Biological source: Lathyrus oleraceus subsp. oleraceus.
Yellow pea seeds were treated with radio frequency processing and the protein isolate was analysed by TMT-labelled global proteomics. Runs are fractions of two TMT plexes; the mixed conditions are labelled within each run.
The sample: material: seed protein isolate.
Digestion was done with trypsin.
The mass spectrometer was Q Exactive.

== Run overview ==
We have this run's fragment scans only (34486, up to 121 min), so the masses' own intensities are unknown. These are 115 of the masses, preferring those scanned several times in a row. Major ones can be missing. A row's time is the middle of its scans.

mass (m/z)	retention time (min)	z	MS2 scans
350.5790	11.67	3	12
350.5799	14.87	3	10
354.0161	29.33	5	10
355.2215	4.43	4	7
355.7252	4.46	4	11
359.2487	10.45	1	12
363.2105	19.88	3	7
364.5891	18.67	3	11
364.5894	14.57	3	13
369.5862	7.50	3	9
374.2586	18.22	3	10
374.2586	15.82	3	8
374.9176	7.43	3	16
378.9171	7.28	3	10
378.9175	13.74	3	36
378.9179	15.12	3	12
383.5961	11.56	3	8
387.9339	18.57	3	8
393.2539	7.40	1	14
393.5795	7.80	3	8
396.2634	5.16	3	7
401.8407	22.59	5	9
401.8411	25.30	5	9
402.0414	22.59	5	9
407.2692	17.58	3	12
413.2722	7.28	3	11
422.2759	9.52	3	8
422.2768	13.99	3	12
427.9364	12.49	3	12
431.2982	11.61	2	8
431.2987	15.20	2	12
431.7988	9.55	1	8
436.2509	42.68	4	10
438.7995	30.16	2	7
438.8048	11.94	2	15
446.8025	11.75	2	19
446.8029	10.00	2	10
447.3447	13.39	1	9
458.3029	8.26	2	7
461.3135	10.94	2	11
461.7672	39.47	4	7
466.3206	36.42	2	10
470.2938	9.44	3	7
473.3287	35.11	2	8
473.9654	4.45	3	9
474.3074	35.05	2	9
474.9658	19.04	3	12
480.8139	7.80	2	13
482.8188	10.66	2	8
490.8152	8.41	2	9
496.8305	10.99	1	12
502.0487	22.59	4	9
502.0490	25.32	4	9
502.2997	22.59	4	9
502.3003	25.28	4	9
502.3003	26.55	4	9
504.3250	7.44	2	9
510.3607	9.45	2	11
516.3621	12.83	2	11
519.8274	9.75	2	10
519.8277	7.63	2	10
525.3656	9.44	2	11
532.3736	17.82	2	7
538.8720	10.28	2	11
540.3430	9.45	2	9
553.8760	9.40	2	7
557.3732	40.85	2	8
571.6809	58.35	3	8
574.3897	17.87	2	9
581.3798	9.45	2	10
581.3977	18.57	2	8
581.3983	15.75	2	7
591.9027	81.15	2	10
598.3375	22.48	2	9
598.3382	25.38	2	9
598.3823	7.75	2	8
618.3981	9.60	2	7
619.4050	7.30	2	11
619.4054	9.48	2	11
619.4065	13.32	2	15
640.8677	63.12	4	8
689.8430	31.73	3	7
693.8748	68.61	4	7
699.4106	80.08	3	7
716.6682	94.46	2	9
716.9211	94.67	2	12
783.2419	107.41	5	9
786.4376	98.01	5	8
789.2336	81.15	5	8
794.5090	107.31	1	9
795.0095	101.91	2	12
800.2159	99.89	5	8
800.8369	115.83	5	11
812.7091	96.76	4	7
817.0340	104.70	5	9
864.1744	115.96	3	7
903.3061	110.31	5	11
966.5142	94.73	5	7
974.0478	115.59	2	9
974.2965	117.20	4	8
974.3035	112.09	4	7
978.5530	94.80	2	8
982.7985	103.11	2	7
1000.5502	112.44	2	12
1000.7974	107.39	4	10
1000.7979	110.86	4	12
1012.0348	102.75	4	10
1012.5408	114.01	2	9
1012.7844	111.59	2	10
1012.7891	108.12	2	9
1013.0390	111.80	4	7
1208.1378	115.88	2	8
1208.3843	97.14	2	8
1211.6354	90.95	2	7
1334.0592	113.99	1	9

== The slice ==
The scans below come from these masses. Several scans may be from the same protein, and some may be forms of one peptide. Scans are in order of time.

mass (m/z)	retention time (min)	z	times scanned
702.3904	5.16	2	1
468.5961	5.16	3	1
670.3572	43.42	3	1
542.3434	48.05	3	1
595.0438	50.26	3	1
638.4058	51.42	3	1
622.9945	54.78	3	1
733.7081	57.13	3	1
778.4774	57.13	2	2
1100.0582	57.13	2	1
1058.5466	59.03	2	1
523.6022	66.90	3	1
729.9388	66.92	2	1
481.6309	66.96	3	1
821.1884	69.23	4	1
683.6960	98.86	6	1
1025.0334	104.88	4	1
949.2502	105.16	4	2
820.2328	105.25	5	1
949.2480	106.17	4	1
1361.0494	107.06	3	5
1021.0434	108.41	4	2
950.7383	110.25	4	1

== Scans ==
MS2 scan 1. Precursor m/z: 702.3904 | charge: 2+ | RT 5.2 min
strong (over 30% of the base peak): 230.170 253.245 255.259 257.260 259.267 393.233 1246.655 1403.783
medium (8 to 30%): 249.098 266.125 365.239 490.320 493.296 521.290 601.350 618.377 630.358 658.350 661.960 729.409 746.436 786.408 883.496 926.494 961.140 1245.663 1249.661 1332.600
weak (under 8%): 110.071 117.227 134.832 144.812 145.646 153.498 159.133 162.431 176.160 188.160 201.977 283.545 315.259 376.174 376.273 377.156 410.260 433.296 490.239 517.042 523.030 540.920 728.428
Peak identities: 376.273 -> y1 +K[+229.1629] | 433.296 -> y2 +G | 490.320 -> y3 +G | 618.377 -> y4 +Q | 746.436 -> y5 +Q | 883.496 -> y6 +H | 393.233 -> b1 +[+229.1629]-Y | 521.290 -> b2 +Q | 658.350 -> b3 +H | 786.408 -> b4 +Q | 601.350 -> y4-NH3 | 729.409 -> y5-NH3 | 365.239 -> a1 | 493.296 -> a2 | 630.358 -> a3 | 1403.783 -> p | 110.071 -> immonium H | 230.170 -> intact tag
Proposed peptides:
- [+229.1629]-YQHQQGGK[+229.1629]: 0.99
From: Legumin A2 (LEGA2, P15838) (or a close relative)

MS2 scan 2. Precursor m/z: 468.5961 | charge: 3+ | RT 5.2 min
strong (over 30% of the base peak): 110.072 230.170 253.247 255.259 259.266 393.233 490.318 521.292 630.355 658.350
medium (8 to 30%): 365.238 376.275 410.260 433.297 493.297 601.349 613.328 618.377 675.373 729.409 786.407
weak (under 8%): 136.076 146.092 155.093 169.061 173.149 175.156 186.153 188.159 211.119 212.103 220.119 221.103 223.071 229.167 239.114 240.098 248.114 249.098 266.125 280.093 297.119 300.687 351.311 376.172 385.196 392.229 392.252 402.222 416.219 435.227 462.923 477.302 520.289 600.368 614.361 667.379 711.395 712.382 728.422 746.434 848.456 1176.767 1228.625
Same neutral mass as scan 1, in a different charge state and at about the same time. Recurring here: that scan's b2, b3, b4, y1, y2, y3, y4 and y5.
Peak identities: 376.275 -> y1 +K[+229.1629] | 433.297 -> y2 +G | 490.318 -> y3 +G | 618.377 -> y4 +Q | 746.434 -> y5 +Q | 393.233 -> b1 +[+229.1629]-Y | 521.292 -> b2 +Q | 658.350 -> b3 +H | 786.407 -> b4 +Q | 600.368 -> y4-H2O | 601.349 -> y4-NH3 | 729.409 -> y5-NH3 | 385.196 -> b4-NH3++ | 365.238 -> a1 | 493.297 -> a2 | 630.355 -> a3 | 462.923 -> p-NH3+++ | 266.125 -> int QH | 110.072 -> immonium H | 136.076 -> immonium Y | 230.170 -> intact tag
Proposed peptides:
- [+229.1629]-YQHQQGGK[+229.1629]: 0.99
From: Legumin A2 (LEGA2, P15838) (or a close relative)

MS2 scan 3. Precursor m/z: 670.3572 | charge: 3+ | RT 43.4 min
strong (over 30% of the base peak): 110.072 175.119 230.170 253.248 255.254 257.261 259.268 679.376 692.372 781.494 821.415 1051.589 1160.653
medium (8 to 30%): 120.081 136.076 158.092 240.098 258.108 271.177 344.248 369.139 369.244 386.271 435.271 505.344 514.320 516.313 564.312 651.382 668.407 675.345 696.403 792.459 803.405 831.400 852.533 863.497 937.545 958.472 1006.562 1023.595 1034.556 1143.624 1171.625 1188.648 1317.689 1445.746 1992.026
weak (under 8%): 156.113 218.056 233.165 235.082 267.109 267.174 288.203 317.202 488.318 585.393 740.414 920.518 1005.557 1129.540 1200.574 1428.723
Peak identities: 175.119 -> y1 +R | 288.203 -> y2 +L | 435.271 -> y3 +F | 564.312 -> y4 +E | 692.372 -> y5 +Q | 821.415 -> y6 +E | 958.472 -> y7 +H | 1129.540 -> y9 +GN | 1200.574 -> y10 +A | 386.271 -> b1 +[+229.1629]-R | 267.174 -> b2++ +F | 696.403 -> b3 +Y | 937.545 -> b6 +LAG | 1051.589 -> b7 +N | 1188.648 -> b8 +H | 1317.689 -> b9 +E | 1445.746 -> b10 +Q | 158.092 -> y1-NH3 | 271.177 -> y2-NH3 | 675.345 -> y5-NH3 | 803.405 -> y6-H2O | 516.313 -> b2-NH3 | 679.376 -> b3-NH3 | 792.459 -> b4-NH3 | 863.497 -> b5-NH3 | 920.518 -> b6-NH3 | 1034.556 -> b7-NH3 | 1171.625 -> b8-NH3 | 1428.723 -> b10-NH3 | 505.344 -> a2 | 668.407 -> a3 | 1023.595 -> a7 | 1160.653 -> a8 | 240.098 -> int EQ-H2O | 258.108 -> int EQ | 267.109 -> int HE | 110.072 -> immonium H | 120.081 -> immonium F | 136.076 -> immonium Y | 230.170 -> intact tag
Proposed peptides:
- [+229.1629]-RFYLAGNHEQEFLR: 0.99
From: Legumin A2 (LEGA2, P15838)

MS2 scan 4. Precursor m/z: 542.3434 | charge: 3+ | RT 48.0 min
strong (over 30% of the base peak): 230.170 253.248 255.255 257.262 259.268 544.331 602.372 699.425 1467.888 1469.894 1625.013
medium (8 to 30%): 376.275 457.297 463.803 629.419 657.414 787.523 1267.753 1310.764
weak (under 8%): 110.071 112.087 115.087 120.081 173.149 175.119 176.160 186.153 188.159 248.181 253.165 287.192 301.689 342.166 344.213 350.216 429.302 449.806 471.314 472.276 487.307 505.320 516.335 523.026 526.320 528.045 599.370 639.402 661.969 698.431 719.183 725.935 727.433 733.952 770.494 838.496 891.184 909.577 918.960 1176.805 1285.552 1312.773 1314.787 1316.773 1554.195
Peak identities: 376.275 -> y1 +K[+229.1629] | 505.320 -> y2 +E | 253.165 -> y2++ | 602.372 -> y3 +P | 301.689 -> y3++ | 699.425 -> y4 +P | 350.216 -> y4++ | 287.192 -> b1 +[+229.1629]-G | 344.213 -> b2 +G | 457.297 -> b3 +L | 463.803 -> b7++ | 487.307 -> y2-H2O | 909.577 -> b7-NH3 | 429.302 -> a3 | 1625.013 -> p | 112.087 -> immonium R-NH3 | 230.170 -> intact tag
Proposed peptides:
- [+229.1629]-GGLRIISPPEK[+229.1629]: 0.99
From: a variant or close relative of Legumin A2 (LEGA2, P15838)

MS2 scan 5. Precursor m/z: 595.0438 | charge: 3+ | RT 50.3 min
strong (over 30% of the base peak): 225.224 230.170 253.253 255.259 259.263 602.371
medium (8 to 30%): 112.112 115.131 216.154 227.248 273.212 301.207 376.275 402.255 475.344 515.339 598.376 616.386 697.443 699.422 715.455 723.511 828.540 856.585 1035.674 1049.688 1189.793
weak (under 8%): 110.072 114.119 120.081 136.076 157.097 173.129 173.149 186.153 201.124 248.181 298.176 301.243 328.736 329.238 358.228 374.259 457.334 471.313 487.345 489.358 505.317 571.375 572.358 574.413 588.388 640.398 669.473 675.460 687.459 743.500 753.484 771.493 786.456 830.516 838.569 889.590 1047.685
Peak identities: 376.275 -> y1 +K[+229.1629] | 505.317 -> y2 +E | 602.371 -> y3 +P | 699.422 -> y4 +P | 786.456 -> y5 +S | 457.334 -> b2 +VK[+229.1629] | 571.375 -> b4 +GG | 771.493 -> b6 +LS | 753.484 -> b6-H2O | 743.500 -> a6 | 230.170 -> intact tag
Proposed peptides:
- VK[+229.1629]GGLSIISPPEK[+229.1629]: 0.90
From: Legumin A2 (LEGA2, P15838) (or a close relative)

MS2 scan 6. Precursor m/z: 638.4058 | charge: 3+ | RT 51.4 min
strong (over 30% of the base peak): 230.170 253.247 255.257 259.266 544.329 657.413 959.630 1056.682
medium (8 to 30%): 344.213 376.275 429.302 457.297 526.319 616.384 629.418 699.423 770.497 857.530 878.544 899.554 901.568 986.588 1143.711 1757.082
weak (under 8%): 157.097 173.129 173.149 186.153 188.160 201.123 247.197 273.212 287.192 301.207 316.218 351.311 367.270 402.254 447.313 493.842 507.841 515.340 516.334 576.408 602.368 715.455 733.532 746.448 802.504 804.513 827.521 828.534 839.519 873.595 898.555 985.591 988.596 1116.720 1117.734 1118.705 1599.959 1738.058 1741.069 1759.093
Peak identities: 376.275 -> y1 +K[+229.1629] | 602.368 -> y3 +PE | 699.423 -> y4 +P | 899.554 -> y6 +IS | 507.841 -> b6++ | 230.170 -> intact tag
Proposed peptides:
- [+229.1629]-K[+229.1629]GGLSIISPPEK[+229.1629]: 0.30
From: Legumin A2 (LEGA2, P15838) (or a close relative), if the peptide is right

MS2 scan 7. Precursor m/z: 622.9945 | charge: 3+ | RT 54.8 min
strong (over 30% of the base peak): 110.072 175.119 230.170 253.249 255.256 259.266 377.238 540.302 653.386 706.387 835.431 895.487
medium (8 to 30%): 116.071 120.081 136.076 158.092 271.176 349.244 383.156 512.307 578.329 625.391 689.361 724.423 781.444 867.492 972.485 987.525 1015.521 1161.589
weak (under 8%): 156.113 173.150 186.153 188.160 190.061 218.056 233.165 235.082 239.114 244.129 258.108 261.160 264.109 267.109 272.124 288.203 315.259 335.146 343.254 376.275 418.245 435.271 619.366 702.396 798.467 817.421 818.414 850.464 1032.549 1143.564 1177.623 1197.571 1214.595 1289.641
Compared with scan 3, this peptide measures about 142.09 Da lighter. The peaks in common include that scan's y1, y2 and y3.
Peak identities: 175.119 -> y1 +R | 288.203 -> y2 +L | 435.271 -> y3 +F | 578.329 -> y4 +E[+14.0157] | 706.387 -> y5 +Q | 835.431 -> y6 +E | 972.485 -> y7 +H | 1143.564 -> y9 +GN | 1214.595 -> y10 +A | 377.238 -> b1 +[+229.1629]-F | 540.302 -> b2 +Y | 653.386 -> b3 +L | 724.423 -> b4 +A | 781.444 -> b5 +G | 895.487 -> b6 +N | 1032.549 -> b7 +H | 1161.589 -> b8 +E | 1289.641 -> b9 +Q | 158.092 -> y1-NH3 | 271.176 -> y2-NH3 | 418.245 -> y3-NH3 | 689.361 -> y5-NH3 | 817.421 -> y6-H2O | 1197.571 -> y10-NH3 | 1015.521 -> b7-NH3 | 349.244 -> a1 | 512.307 -> a2 | 625.391 -> a3 | 867.492 -> a6 | 233.165 -> int FL-CO | 239.114 -> int HE-CO | 244.129 -> int QE[+14.0157]-CO | 258.108 -> int EQ | 261.160 -> int FL | 267.109 -> int HE | 272.124 -> int QE[+14.0157] | 110.072 -> immonium H | 120.081 -> immonium F | 136.076 -> immonium Y | 230.170 -> intact tag
Proposed peptides:
- [+229.1629]-FYLAGNHEQE[+14.0157]FLR: 0.90
From: Legumin A2 (LEGA2, P15838)

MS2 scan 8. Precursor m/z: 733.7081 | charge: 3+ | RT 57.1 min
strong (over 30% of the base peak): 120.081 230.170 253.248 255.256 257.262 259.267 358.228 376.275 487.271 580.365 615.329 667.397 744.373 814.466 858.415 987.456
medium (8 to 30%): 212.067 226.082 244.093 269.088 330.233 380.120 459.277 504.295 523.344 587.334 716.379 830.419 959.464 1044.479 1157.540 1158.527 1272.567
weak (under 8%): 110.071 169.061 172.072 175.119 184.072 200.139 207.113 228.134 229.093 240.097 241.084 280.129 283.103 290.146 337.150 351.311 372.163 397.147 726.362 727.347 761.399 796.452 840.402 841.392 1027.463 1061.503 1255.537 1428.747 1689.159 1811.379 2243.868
Peak identities: 376.275 -> y1 +K[+229.1629] | 523.344 -> y2 +F | 580.365 -> y3 +G | 667.397 -> y4 +S | 814.466 -> y5 +F | 358.228 -> b1 +[+229.1629]-Q | 487.271 -> b2 +E | 615.329 -> b3 +Q | 744.373 -> b4 +E | 858.415 -> b5 +N | 987.456 -> b6 +E | 1044.479 -> b7 +G | 1158.527 -> b8 +N | 1272.567 -> b9 +N | 796.452 -> y5-H2O | 726.362 -> b4-H2O | 727.347 -> b4-NH3 | 840.402 -> b5-H2O | 841.392 -> b5-NH3 | 1255.537 -> b9-NH3 | 330.233 -> a1 | 459.277 -> a2 | 587.334 -> a3 | 716.379 -> a4 | 830.419 -> a5 | 959.464 -> a6 | 172.072 -> int GN | 200.139 -> int NI-CO | 226.082 -> int EN-H2O | 228.134 -> int NI | 229.093 -> int NN | 244.093 -> int EN | 120.081 -> immonium F | 230.170 -> intact tag
Proposed peptides:
- [+229.1629]-QEQENEGNNIFSGFK[+229.1629]: 0.99
From: Legumin A2 (LEGA2, P15838) (or a close relative)

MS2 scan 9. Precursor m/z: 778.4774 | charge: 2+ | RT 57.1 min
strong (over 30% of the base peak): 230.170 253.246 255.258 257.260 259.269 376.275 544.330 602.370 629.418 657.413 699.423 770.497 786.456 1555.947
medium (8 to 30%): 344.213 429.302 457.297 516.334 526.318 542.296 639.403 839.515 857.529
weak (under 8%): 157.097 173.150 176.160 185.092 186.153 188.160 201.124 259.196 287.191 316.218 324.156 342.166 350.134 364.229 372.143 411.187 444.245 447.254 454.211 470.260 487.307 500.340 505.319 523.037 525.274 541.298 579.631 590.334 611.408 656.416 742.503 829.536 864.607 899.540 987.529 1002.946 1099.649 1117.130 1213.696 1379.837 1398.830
Against scan 5, this peptide measures about 227.17 Da lighter. Recurring here: that scan's y1, y2, y3, y4 and y5. Moved by the same mass: scan 5's b4 to 344.213 (b2 here), b6 to 544.330 (b4 here).
Peak identities: 376.275 -> y1 +K[+229.1629] | 505.319 -> y2 +E | 602.370 -> y3 +P | 699.423 -> y4 +P | 786.456 -> y5 +S | 899.540 -> y6 +I | 1099.649 -> y8 +SI | 287.191 -> b1 +[+229.1629]-G | 344.213 -> b2 +G | 457.297 -> b3 +L | 544.330 -> b4 +S | 657.413 -> b5 +I | 770.497 -> b6 +I | 857.529 -> b7 +S | 487.307 -> y2-H2O | 526.318 -> b4-H2O | 639.403 -> b5-H2O | 839.515 -> b7-H2O | 259.196 -> a1 | 316.218 -> a2 | 429.302 -> a3 | 516.334 -> a4 | 629.418 -> a5 | 742.503 -> a6 | 829.536 -> a7 | 1555.947 -> p | 157.097 -> int SP-CO | 185.092 -> int SP | 201.124 -> int LS | 324.156 -> int PPE | 411.187 -> int SPPE | 230.170 -> intact tag
Proposed peptides:
- [+229.1629]-GGLSIISPPEK[+229.1629]: 0.99
From: Legumin A2 (LEGA2, P15838) (or a close relative)

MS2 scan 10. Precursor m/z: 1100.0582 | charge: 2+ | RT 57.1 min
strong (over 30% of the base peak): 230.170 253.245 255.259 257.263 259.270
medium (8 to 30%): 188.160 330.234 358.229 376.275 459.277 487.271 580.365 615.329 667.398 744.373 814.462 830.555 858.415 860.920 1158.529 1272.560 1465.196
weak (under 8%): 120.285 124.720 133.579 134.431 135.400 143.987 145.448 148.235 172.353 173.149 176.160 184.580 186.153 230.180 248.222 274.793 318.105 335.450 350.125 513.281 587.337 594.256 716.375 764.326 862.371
Same neutral mass as scan 8, in a different charge state and at about the same time. The peaks in common include that scan's b4, b5, b8, b9, y1, y3, y4 and y5.
Peak identities: 376.275 -> y1 +K[+229.1629] | 580.365 -> y3 +GF | 667.398 -> y4 +S | 814.462 -> y5 +F | 358.229 -> b1 +[+229.1629]-Q | 487.271 -> b2 +E | 615.329 -> b3 +Q | 744.373 -> b4 +E | 858.415 -> b5 +N | 1158.529 -> b8 +EGN | 1272.560 -> b9 +N | 330.234 -> a1 | 459.277 -> a2 | 587.337 -> a3 | 716.375 -> a4 | 230.170 -> intact tag
Proposed peptides:
- [+229.1629]-QEQENEGNNIFSGFK[+229.1629]: 0.99
From: Legumin A2 (LEGA2, P15838) (or a close relative)

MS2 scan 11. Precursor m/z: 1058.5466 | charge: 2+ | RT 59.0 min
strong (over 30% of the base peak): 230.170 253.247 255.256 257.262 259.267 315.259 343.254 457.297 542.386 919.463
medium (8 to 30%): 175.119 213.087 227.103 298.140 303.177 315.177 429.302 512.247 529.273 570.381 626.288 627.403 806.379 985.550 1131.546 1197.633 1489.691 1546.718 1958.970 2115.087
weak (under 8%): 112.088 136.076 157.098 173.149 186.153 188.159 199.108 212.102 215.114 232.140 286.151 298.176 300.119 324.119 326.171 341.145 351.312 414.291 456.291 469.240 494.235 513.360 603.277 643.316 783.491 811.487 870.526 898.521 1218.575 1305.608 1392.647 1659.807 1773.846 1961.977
Peak identities: 175.119 -> y1 +R | 232.140 -> y2 +G | 303.177 -> y3 +A | 529.273 -> y5 +PE | 643.316 -> y6 +N | 806.379 -> y7 +Y | 919.463 -> y8 +I | 1131.546 -> y10 +PD | 1218.575 -> y11 +S | 1305.608 -> y12 +S | 1392.647 -> y13 +S | 1489.691 -> y14 +P | 1546.718 -> y15 +G | 1659.807 -> y16 +I | 1773.846 -> y17 +N | 343.254 -> b1 +[+229.1629]-L | 457.297 -> b2 +N | 570.381 -> b3 +I | 627.403 -> b4 +G | 811.487 -> b6 +PS | 898.521 -> b7 +S | 985.550 -> b8 +S | 1197.633 -> b10 +PD | 215.114 -> y2-NH3 | 286.151 -> y3-NH3 | 512.247 -> y5-NH3 | 626.288 -> y6-NH3 | 315.259 -> a1 | 429.302 -> a2 | 542.386 -> a3 | 783.491 -> a6 | 870.526 -> a7 | 199.108 -> int PE-CO | 212.102 -> int NP | 213.087 -> int PD | 227.103 -> int PE | 298.140 -> int PEA | 300.119 -> int SPD | 326.171 -> int PDI | 341.145 -> int NPE | 603.277 -> int PDIYN | 112.088 -> immonium R-NH3 | 136.076 -> immonium Y | 230.170 -> intact tag
Proposed peptides:
- [+229.1629]-LNIGPSSSPDIYNPEAGR: 0.99
From: Legumin A2 (LEGA2, P15838) (or a close relative)

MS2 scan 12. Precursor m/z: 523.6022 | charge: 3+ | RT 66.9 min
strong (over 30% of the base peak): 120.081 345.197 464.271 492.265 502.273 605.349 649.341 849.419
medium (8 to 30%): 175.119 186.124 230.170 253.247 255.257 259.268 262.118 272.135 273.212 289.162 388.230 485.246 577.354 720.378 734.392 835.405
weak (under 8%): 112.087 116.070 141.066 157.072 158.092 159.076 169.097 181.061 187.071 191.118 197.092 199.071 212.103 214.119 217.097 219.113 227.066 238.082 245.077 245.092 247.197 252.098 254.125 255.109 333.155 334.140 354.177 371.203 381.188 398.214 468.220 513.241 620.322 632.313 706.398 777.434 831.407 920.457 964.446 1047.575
Peak identities: 175.119 -> y1 +R | 289.162 -> y2 +N | 388.230 -> y3 +V | 502.273 -> y4 +N | 649.341 -> y5 +F | 720.378 -> y6 +A | 835.405 -> y7 +D | 964.446 -> y8 +E | 345.197 -> b1 +[+229.1629]-D | 492.265 -> b2 +F | 605.349 -> b3 +L | 734.392 -> b4 +E | 849.419 -> b5 +D | 920.457 -> b6 +A | 158.092 -> y1-NH3 | 272.135 -> y2-NH3 | 371.203 -> y3-NH3 | 485.246 -> y4-NH3 | 632.313 -> y5-NH3 | 831.407 -> b5-H2O | 464.271 -> a2 | 577.354 -> a3 | 706.398 -> a4 | 159.076 -> int DA-CO | 186.124 -> int NV-CO | 187.071 -> int DA | 191.118 -> int AF-CO | 214.119 -> int NV | 219.113 -> int AF | 227.066 -> int ED-H2O | 245.077 -> int ED | 262.118 -> int FN | 333.155 -> int AFN | 334.140 -> int DAF | 112.087 -> immonium R-NH3 | 120.081 -> immonium F | 230.170 -> intact tag
Proposed peptides:
- [+229.1629]-DFLEDAFNVNR: 0.99
From: Legumin A2 (LEGA2, P15838)

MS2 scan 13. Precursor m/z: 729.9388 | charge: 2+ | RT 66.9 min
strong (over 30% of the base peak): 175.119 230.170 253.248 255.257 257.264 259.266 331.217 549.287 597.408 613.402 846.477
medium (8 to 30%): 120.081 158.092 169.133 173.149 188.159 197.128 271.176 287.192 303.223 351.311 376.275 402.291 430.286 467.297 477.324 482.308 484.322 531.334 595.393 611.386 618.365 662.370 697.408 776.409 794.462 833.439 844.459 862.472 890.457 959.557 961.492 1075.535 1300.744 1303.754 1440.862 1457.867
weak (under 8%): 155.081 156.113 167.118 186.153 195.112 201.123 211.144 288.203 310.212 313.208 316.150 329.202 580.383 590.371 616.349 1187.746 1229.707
Peak identities: 175.119 -> y1 +R | 288.203 -> y2 +L | 613.402 -> y5 +LP[+15.9949]V | 331.217 -> b1 +[+229.1629]-T | 430.286 -> b2 +V | 531.334 -> b3 +T | 618.365 -> b4 +S | 846.477 -> b6 +LD | 959.557 -> b7 +L | 158.092 -> y1-NH3 | 271.176 -> y2-NH3 | 482.308 -> y4-H2O | 303.223 -> a1 | 402.291 -> a2 | 590.371 -> a4 | 316.150 -> int SLD | 230.170 -> intact tag
Proposed peptides:
- [+229.1629]-TVTSLDLP[+15.9949]VLR: 0.40
From: Legumin A2 (LEGA2, P15838) (or a close relative), if the peptide is right

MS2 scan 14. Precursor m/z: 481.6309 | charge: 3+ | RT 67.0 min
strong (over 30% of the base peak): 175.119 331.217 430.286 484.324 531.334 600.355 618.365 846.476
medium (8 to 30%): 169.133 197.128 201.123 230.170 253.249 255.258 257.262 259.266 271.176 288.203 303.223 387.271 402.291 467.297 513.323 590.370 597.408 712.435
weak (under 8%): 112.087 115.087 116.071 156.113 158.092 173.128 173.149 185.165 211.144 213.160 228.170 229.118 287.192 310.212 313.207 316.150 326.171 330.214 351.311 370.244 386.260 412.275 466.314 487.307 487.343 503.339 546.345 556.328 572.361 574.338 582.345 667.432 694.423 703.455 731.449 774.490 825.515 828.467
Peak identities: 175.119 -> y1 +R | 288.203 -> y2 +L | 387.271 -> y3 +V | 484.324 -> y4 +P | 597.408 -> y5 +L | 712.435 -> y6 +D | 825.515 -> y7 +L | 331.217 -> b1 +[+229.1629]-T | 430.286 -> b2 +V | 531.334 -> b3 +T | 618.365 -> b4 +S | 731.449 -> b5 +L | 846.476 -> b6 +D | 158.092 -> y1-NH3 | 271.176 -> y2-NH3 | 370.244 -> y3-NH3 | 466.314 -> y4-H2O | 467.297 -> y4-NH3 | 694.423 -> y6-H2O | 412.275 -> b2-H2O | 513.323 -> b3-H2O | 600.355 -> b4-H2O | 828.467 -> b6-H2O | 303.223 -> a1 | 402.291 -> a2 | 503.339 -> a3 | 590.370 -> a4 | 703.455 -> a5 | 169.133 -> int PV-CO | 173.128 -> int VT-CO | 185.165 -> int VL-CO | 197.128 -> int PV | 201.123 -> int VT | 211.144 -> int LP | 213.160 -> int VL | 229.118 -> int LD | 310.212 -> int LPV | 316.150 -> int SLD | 326.171 -> int DLP | 112.087 -> immonium R-NH3 | 230.170 -> intact tag
Proposed peptides:
- [+229.1629]-TVTSLDLPVLR: 0.99
From: Legumin A2 (LEGA2, P15838) (or a close relative)

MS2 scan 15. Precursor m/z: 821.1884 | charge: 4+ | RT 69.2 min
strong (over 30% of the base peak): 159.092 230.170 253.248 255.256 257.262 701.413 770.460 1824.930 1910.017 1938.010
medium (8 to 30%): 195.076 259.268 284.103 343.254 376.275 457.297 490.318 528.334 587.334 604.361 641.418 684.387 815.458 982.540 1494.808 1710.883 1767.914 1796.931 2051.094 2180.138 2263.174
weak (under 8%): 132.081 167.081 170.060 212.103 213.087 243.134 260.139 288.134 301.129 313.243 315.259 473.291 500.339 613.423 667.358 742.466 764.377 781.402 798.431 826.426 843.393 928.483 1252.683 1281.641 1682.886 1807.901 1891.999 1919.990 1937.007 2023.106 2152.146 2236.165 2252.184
Peak identities: 376.275 -> y1 +K[+229.1629] | 490.318 -> y2 +N | 604.361 -> y3 +N | 701.413 -> y4 +P | 815.458 -> y5 +N | 343.254 -> b1 +[+229.1629]-L | 457.297 -> b2 +N | 528.334 -> b3 +A | 641.418 -> b4 +L | 770.460 -> b5 +E | 982.540 -> b7 +PD | 1252.683 -> b9 +NR | 1494.808 -> b11 +IE | 1710.883 -> b13 +SE | 1767.914 -> b14 +G | 1824.930 -> b15 +G | 1938.010 -> b16 +L | 2051.094 -> b17 +I | 2180.138 -> b18 +E | 473.291 -> y2-NH3 | 587.334 -> y3-NH3 | 684.387 -> y4-NH3 | 798.431 -> y5-NH3 | 1807.901 -> b15-NH3 | 1919.990 -> b16-H2O | 2263.174 -> b19-H2O | 315.259 -> a1 | 500.339 -> a3 | 613.423 -> a4 | 742.466 -> a5 | 1682.886 -> a13 | 1796.931 -> a15 | 1910.017 -> a16 | 2023.106 -> a17 | 2152.146 -> a18 | 212.103 -> int NP | 213.087 -> int PD | 243.134 -> int LE | 260.139 -> int TW-CO | 288.134 -> int TW | 301.129 -> int WN | 159.092 -> immonium W | 230.170 -> intact tag
Proposed peptides:
- [+229.1629]-LNALEPDNRIESEGGLIETWNPNNK[+229.1629]: 0.99
From: Legumin A2 (LEGA2, P15838)

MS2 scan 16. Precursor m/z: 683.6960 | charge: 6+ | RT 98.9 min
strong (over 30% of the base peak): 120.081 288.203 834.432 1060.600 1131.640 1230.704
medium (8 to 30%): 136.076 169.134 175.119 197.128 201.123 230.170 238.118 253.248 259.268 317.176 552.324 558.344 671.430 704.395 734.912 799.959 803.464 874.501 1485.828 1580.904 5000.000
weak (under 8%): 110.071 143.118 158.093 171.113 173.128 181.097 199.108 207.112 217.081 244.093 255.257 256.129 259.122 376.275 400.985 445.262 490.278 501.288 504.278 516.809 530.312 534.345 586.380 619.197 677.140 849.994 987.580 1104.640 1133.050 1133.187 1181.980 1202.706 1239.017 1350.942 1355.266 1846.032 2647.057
Peak identities: 175.119 -> y1 +R | 288.203 -> y2 +I | 504.278 -> y4 +TD | 704.395 -> y6 +SL | 803.464 -> y7 +V | 874.501 -> y8 +A | 987.580 -> y9 +I | 834.432 -> b5 | 1060.600 -> b7 +II | 1131.640 -> b8 +A | 1230.704 -> b9 +V | 1485.828 -> b12 +PTG | 799.959 -> b13++ +I | 158.093 -> y1-NH3 | 1580.904 -> b13-H2O | 1202.706 -> a9 | 143.118 -> int AV-CO | 169.134 -> int VP-CO | 171.113 -> int AV | 173.128 -> int SL-CO | 181.097 -> int PT-H2O | 197.128 -> int VP | 199.108 -> int PT | 201.123 -> int SL | 217.081 -> int DT | 238.118 -> int PTG-H2O | 244.093 -> int DQ | 256.129 -> int PTG | 120.081 -> immonium F | 136.076 -> immonium Y | 230.170 -> intact tag
Proposed peptides:
- [+229.1629]-FREGDIIAVPTGIVFWM[+15.9949]YNDQDTPVIAVSLTDIR: 0.90
From: Legumin A2 (LEGA2, P15838) (or a close relative)

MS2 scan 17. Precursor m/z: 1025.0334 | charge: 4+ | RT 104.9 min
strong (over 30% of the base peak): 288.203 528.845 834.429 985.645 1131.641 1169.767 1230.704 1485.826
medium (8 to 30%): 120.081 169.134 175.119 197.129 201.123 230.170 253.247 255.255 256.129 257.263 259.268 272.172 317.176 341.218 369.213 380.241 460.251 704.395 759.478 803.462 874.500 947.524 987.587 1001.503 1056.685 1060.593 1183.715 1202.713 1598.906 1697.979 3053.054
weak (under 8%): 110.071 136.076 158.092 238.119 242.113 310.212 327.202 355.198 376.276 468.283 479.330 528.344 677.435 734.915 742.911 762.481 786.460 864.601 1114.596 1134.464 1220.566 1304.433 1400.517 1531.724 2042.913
The same neutral mass as scan 16, in a different charge state, but 6 min later. Recurring here: scan 16's b9, b12, y1, y2, y6, y7, y8 and y9.
Peak identities: 175.119 -> y1 +R | 288.203 -> y2 +I | 704.395 -> y6 | 803.462 -> y7 +V | 874.500 -> y8 +A | 987.587 -> y9 +I | 1183.715 -> y11 +PV | 834.429 -> b5 | 947.524 -> b6 +I | 1060.593 -> b7 +I | 1131.641 -> b8 +A | 1230.704 -> b9 +V | 1485.826 -> b12 +PTG | 1598.906 -> b13 +I | 1697.979 -> b14 +V | 158.092 -> y1-NH3 | 1202.713 -> a9 | 169.134 -> int VP-CO | 197.129 -> int VP | 201.123 -> int SL | 238.119 -> int PTG-H2O | 256.129 -> int PTG | 310.212 -> int PVI | 355.198 -> int VPTG | 369.213 -> int AVPT | 468.283 -> int PTGIV | 120.081 -> immonium F | 136.076 -> immonium Y | 230.170 -> intact tag
Proposed peptides:
- [+229.1629]-FREGDIIAVPTGIVFWM[+15.9949]YNDQDTPVIAVSLTDIR: 0.90
From: Legumin A2 (LEGA2, P15838) (or a close relative)

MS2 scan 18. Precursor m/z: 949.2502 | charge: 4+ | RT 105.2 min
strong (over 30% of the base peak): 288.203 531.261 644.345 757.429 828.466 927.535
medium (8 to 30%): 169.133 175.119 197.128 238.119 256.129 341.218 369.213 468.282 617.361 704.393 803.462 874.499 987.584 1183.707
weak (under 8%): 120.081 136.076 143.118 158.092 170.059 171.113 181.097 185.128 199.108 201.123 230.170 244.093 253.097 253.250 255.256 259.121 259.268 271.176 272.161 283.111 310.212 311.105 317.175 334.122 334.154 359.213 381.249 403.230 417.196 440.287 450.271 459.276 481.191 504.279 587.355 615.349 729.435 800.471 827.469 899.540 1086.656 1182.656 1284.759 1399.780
Compared with scan 17, the neutral mass is about 303.13 Da lighter. The peaks in common include that scan's y1, y2, y6, y7, y8, y9 and y11.
Peak identities: 175.119 -> y1 +R | 288.203 -> y2 +I | 403.230 -> y3 +D | 504.279 -> y4 +T | 617.361 -> y5 +L | 704.393 -> y6 +S | 803.462 -> y7 +V | 874.499 -> y8 +A | 987.584 -> y9 +I | 1086.656 -> y10 +V | 1183.707 -> y11 +P | 1284.759 -> y12 +T | 1399.780 -> y13 +D | 359.213 -> b1 +[+229.1629]-E | 531.261 -> b3 +GD | 644.345 -> b4 +I | 757.429 -> b5 +I | 828.466 -> b6 +A | 927.535 -> b7 +V | 1182.656 -> b10 +PTG | 158.092 -> y1-NH3 | 271.176 -> y2-NH3 | 729.435 -> a5 | 800.471 -> a6 | 899.540 -> a7 | 143.118 -> int AV-CO | 169.133 -> int VP-CO | 171.113 -> int AV | 181.097 -> int PT-H2O | 185.128 -> int IA | 197.128 -> int VP | 199.108 -> int PT | 201.123 -> int SL | 238.119 -> int PTG-H2O | 244.093 -> int DQ | 256.129 -> int PTG | 272.161 -> int TGI | 283.111 -> int M[+15.9949]Y-CO | 310.212 -> int PVI | 311.105 -> int M[+15.9949]Y | 334.122 -> int WM[+15.9949] | 334.154 -> int FW | 369.213 -> int AVPT | 381.249 -> int IAVP | 417.196 -> int SLTD | 468.282 -> int PTGIV | 481.191 -> int FWM[+15.9949] | 615.349 -> int PTGIVF | 120.081 -> immonium F | 136.076 -> immonium Y | 230.170 -> intact tag
Proposed peptides:
- [+229.1629]-EGDIIAVPTGIVFWM[+15.9949]YNDQDTPVIAVSLTDIR: 0.99
From: Legumin A2 (LEGA2, P15838) (or a close relative)

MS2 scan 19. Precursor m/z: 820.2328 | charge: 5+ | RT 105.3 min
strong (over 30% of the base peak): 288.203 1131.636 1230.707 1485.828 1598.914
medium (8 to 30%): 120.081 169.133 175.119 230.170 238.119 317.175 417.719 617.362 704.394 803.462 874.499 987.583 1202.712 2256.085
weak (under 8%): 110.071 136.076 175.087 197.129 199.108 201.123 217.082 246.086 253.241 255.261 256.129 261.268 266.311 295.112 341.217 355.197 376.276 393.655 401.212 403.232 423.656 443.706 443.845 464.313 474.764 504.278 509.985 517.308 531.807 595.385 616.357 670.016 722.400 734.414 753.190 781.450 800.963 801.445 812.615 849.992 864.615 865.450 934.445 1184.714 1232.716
The same neutral mass as scan 16, at another charge, but 6 min later. Shared peaks include that scan's b12, y1, y2, y4, y6, y7, y8 and y9.
Peak identities: 175.119 -> y1 +R | 288.203 -> y2 +I | 403.232 -> y3 +D | 504.278 -> y4 +T | 617.362 -> y5 +L | 704.394 -> y6 +S | 803.462 -> y7 +V | 874.499 -> y8 +A | 987.583 -> y9 +I | 417.719 -> b5++ | 1131.636 -> b8 +IIA | 1230.707 -> b9 +V | 1485.828 -> b12 +PTG | 1598.914 -> b13 +I | 734.414 -> b12-H2O++ | 1202.712 -> a9 | 169.133 -> int VP-CO | 197.129 -> int VP | 199.108 -> int PT | 201.123 -> int SL | 217.082 -> int DT | 238.119 -> int PTG-H2O | 256.129 -> int PTG | 355.197 -> int VPTG | 120.081 -> immonium F | 136.076 -> immonium Y | 230.170 -> intact tag
Proposed peptides:
- [+229.1629]-FREGDIIAVPTGIVFWM[+15.9949]YNDQDTPVIAVSLTDIR: 0.90
From: Legumin A2 (LEGA2, P15838) (or a close relative)

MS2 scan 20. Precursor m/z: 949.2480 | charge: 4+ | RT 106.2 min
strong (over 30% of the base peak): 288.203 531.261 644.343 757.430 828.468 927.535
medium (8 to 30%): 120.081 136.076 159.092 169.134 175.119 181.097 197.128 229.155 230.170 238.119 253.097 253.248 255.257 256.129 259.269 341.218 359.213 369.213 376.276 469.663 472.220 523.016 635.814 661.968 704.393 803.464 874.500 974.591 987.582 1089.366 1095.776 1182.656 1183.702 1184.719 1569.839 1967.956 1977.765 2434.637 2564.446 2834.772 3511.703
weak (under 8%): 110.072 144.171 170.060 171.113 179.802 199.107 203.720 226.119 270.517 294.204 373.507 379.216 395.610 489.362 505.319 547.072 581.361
The same precursor as scan 18. The peaks in common include scan 18's b10, y1, y2, y6, y7, y8, y9 and y11.
Peak identities: 175.119 -> y1 +R | 288.203 -> y2 +I | 704.393 -> y6 | 803.464 -> y7 +V | 874.500 -> y8 +A | 987.582 -> y9 +I | 1183.702 -> y11 +PV | 359.213 -> b1 +[+229.1629]-E | 531.261 -> b3 +GD | 644.343 -> b4 +I | 757.430 -> b5 +I | 828.468 -> b6 +A | 927.535 -> b7 +V | 1182.656 -> b10 +PTG | 169.134 -> int VP-CO | 171.113 -> int AV | 181.097 -> int PT-H2O | 197.128 -> int VP | 199.107 -> int PT | 238.119 -> int PTG-H2O | 256.129 -> int PTG | 369.213 -> int AVPT | 120.081 -> immonium F | 136.076 -> immonium Y | 159.092 -> immonium W | 230.170 -> intact tag
Proposed peptides:
- [+229.1629]-EGDIIAVPTGIVFWM[+15.9949]YNDQDTPVIAVSLTDIR: 0.90
From: Legumin A2 (LEGA2, P15838) (or a close relative)

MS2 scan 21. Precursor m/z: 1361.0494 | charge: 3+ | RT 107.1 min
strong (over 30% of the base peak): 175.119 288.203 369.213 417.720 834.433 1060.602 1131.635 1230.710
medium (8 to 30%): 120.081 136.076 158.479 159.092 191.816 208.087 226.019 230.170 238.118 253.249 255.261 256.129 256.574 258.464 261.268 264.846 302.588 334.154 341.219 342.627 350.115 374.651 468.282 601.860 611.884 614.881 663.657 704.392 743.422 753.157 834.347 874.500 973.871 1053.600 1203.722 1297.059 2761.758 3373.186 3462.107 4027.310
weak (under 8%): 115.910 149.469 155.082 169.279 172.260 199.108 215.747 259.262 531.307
Compared with scan 17, the neutral mass is about 15.98 Da lighter. Recurring here: that scan's b5, b7, b8, b9, y1, y2, y6 and y8.
Peak identities: 175.119 -> y1 +R | 288.203 -> y2 +I | 704.392 -> y6 | 874.500 -> y8 +AV | 834.433 -> b5 | 417.720 -> b5++ | 1060.602 -> b7 +II | 1131.635 -> b8 +A | 1230.710 -> b9 +V | 743.422 -> b12++ +PTG | 199.108 -> int PT | 238.118 -> int PTG-H2O | 256.129 -> int PTG | 334.154 -> int FW | 369.213 -> int AVPT | 468.282 -> int PTGIV | 120.081 -> immonium F | 136.076 -> immonium Y | 159.092 -> immonium W | 230.170 -> intact tag
Proposed peptides:
- [+229.1629]-FREGDIIAVPTGIVFWMYNDQDTPVIAVSLTDIR: 0.90
From: Legumin A2 (LEGA2, P15838) (or a close relative)

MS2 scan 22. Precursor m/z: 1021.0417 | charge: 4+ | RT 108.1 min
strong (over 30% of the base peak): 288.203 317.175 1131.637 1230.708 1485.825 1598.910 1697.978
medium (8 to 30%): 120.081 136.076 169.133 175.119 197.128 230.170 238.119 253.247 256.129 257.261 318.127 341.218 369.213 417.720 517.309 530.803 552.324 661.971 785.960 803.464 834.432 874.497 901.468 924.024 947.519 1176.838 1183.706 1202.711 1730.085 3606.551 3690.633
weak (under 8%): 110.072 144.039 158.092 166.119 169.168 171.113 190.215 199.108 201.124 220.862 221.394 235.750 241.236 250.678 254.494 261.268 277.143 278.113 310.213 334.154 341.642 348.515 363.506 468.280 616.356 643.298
The same neutral mass as scan 21, at another charge. The peaks in common include that scan's b5, b5++, b8, b9, y1, y2 and y8.
Peak identities: 175.119 -> y1 +R | 288.203 -> y2 +I | 803.464 -> y7 | 874.497 -> y8 +A | 1183.706 -> y11 +PVI | 834.432 -> b5 | 417.720 -> b5++ | 947.519 -> b6 +I | 530.803 -> b7++ +I | 1131.637 -> b8 +A | 1230.708 -> b9 +V | 1485.825 -> b12 +PTG | 1598.910 -> b13 +I | 1697.978 -> b14 +V | 158.092 -> y1-NH3 | 1202.711 -> a9 | 169.133 -> int VP-CO | 171.113 -> int AV | 197.128 -> int VP | 199.108 -> int PT | 201.124 -> int SL | 238.119 -> int PTG-H2O | 256.129 -> int PTG | 278.113 -> int YN | 310.213 -> int PVI | 318.127 -> int WM | 334.154 -> int FW | 369.213 -> int AVPT | 468.280 -> int PTGIV | 120.081 -> immonium F | 136.076 -> immonium Y | 230.170 -> intact tag
Proposed peptides:
- [+229.1629]-FREGDIIAVPTGIVFWMYNDQDTPVIAVSLTDIR: 0.90
From: Legumin A2 (LEGA2, P15838) (or a close relative)

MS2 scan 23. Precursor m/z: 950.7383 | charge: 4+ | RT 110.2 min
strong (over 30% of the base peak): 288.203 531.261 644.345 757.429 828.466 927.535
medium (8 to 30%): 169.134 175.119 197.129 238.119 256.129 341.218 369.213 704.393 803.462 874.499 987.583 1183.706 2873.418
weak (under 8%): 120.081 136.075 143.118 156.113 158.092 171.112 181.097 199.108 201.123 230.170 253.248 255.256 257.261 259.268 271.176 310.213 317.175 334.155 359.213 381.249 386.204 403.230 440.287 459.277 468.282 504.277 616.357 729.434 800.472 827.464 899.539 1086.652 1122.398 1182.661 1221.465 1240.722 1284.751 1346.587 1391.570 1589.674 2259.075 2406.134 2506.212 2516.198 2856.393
Compared with scan 18, the neutral mass is about 5.95 Da heavier. Shared peaks include that scan's y4, y6, y7, y8, y9, y10, y11 and y12.
Peak identities: 175.119 -> y1 +R | 288.203 -> y2 +I | 403.230 -> y3 +D | 504.277 -> y4 +T | 704.393 -> y6 +SL | 803.462 -> y7 +V | 874.499 -> y8 +A | 987.583 -> y9 +I | 1086.652 -> y10 +V | 1183.706 -> y11 +P | 1284.751 -> y12 +T | 2259.075 -> y19 | 2406.134 -> y20 +F | 2873.418 -> y25 | 359.213 -> b1 +[+229.1629]-E | 531.261 -> b3 +GD | 644.345 -> b4 +I | 757.429 -> b5 +I | 828.466 -> b6 +A | 927.535 -> b7 +V | 1182.661 -> b10 +PTG | 2516.198 -> b20 | 158.092 -> y1-NH3 | 271.176 -> y2-NH3 | 386.204 -> y3-NH3 | 2856.393 -> y25-NH3 | 729.434 -> a5 | 800.472 -> a6 | 899.539 -> a7 | 143.118 -> int AV-CO | 169.134 -> int VP-CO | 171.112 -> int AV | 181.097 -> int PT-H2O | 197.129 -> int VP | 199.108 -> int PT | 201.123 -> int SL | 238.119 -> int PTG-H2O | 256.129 -> int PTG | 310.213 -> int PVI | 334.155 -> int FW | 369.213 -> int AVPT | 381.249 -> int IAVP | 468.282 -> int PTGIV | 120.081 -> immonium F | 136.075 -> immonium Y | 230.170 -> intact tag
Proposed peptides:
- [+229.1629]-EGDIIAVPTGIVFWMYNDQDTPVIAVSLTDIR, carrying a sodium ion in place of a proton (+21.982 Da) at an undetermined site: 0.90
From: Legumin A2 (LEGA2, P15838) (or a close relative)

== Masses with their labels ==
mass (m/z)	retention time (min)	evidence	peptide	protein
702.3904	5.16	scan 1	[+229.1629]-YQHQQGGK[+229.1629]	LEGA2 (or a close relative)
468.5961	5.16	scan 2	[+229.1629]-YQHQQGGK[+229.1629]	LEGA2 (or a close relative)
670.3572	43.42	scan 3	[+229.1629]-RFYLAGNHEQEFLR	LEGA2
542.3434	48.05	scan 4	[+229.1629]-GGLRIISPPEK[+229.1629]	a variant or close relative of LEGA2
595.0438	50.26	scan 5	VK[+229.1629]GGLSIISPPEK[+229.1629]	LEGA2 (or a close relative)
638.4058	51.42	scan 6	[+229.1629]-K[+229.1629]GGLSIISPPEK[+229.1629] (only a guess)	LEGA2 (or a close relative), if the peptide is right
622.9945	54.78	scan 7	[+229.1629]-FYLAGNHEQE[+14.0157]FLR	LEGA2
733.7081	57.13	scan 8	[+229.1629]-QEQENEGNNIFSGFK[+229.1629]	LEGA2 (or a close relative)
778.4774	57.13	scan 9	[+229.1629]-GGLSIISPPEK[+229.1629]	LEGA2 (or a close relative)
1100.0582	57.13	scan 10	[+229.1629]-QEQENEGNNIFSGFK[+229.1629]	LEGA2 (or a close relative)
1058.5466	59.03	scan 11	[+229.1629]-LNIGPSSSPDIYNPEAGR	LEGA2 (or a close relative)
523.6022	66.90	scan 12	[+229.1629]-DFLEDAFNVNR	LEGA2
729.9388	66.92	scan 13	[+229.1629]-TVTSLDLP[+15.9949]VLR (only a guess)	LEGA2 (or a close relative), if the peptide is right
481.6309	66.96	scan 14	[+229.1629]-TVTSLDLPVLR	LEGA2 (or a close relative)
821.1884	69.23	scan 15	[+229.1629]-LNALEPDNRIESEGGLIETWNPNNK[+229.1629]	LEGA2
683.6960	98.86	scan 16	[+229.1629]-FREGDIIAVPTGIVFWM[+15.9949]YNDQDTPVIAVSLTDIR	LEGA2 (or a close relative)
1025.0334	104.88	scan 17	[+229.1629]-FREGDIIAVPTGIVFWM[+15.9949]YNDQDTPVIAVSLTDIR	LEGA2 (or a close relative)
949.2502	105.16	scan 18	[+229.1629]-EGDIIAVPTGIVFWM[+15.9949]YNDQDTPVIAVSLTDIR	LEGA2 (or a close relative)
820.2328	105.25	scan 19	[+229.1629]-FREGDIIAVPTGIVFWM[+15.9949]YNDQDTPVIAVSLTDIR	LEGA2 (or a close relative)
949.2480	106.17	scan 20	[+229.1629]-EGDIIAVPTGIVFWM[+15.9949]YNDQDTPVIAVSLTDIR	LEGA2 (or a close relative)
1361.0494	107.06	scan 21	[+229.1629]-FREGDIIAVPTGIVFWMYNDQDTPVIAVSLTDIR	LEGA2 (or a close relative)
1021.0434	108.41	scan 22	[+229.1629]-FREGDIIAVPTGIVFWMYNDQDTPVIAVSLTDIR	LEGA2 (or a close relative)
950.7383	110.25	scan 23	[+229.1629]-EGDIIAVPTGIVFWMYNDQDTPVIAVSLTDIR and a sodium ion in place of a proton (+21.982 Da), position not fixed by the fragments	LEGA2 (or a close relative)

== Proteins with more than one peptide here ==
- Scans 1, 2, 3, 4, 5, 7, 8, 9, 10, 11, 12, 14, 15, 16, 17, 18, 19, 20, 21, 22 and 23: 13 peptides of Legumin A2 (LEGA2, P15838) or of its close relatives. Scans 6 and 13 may belong here too.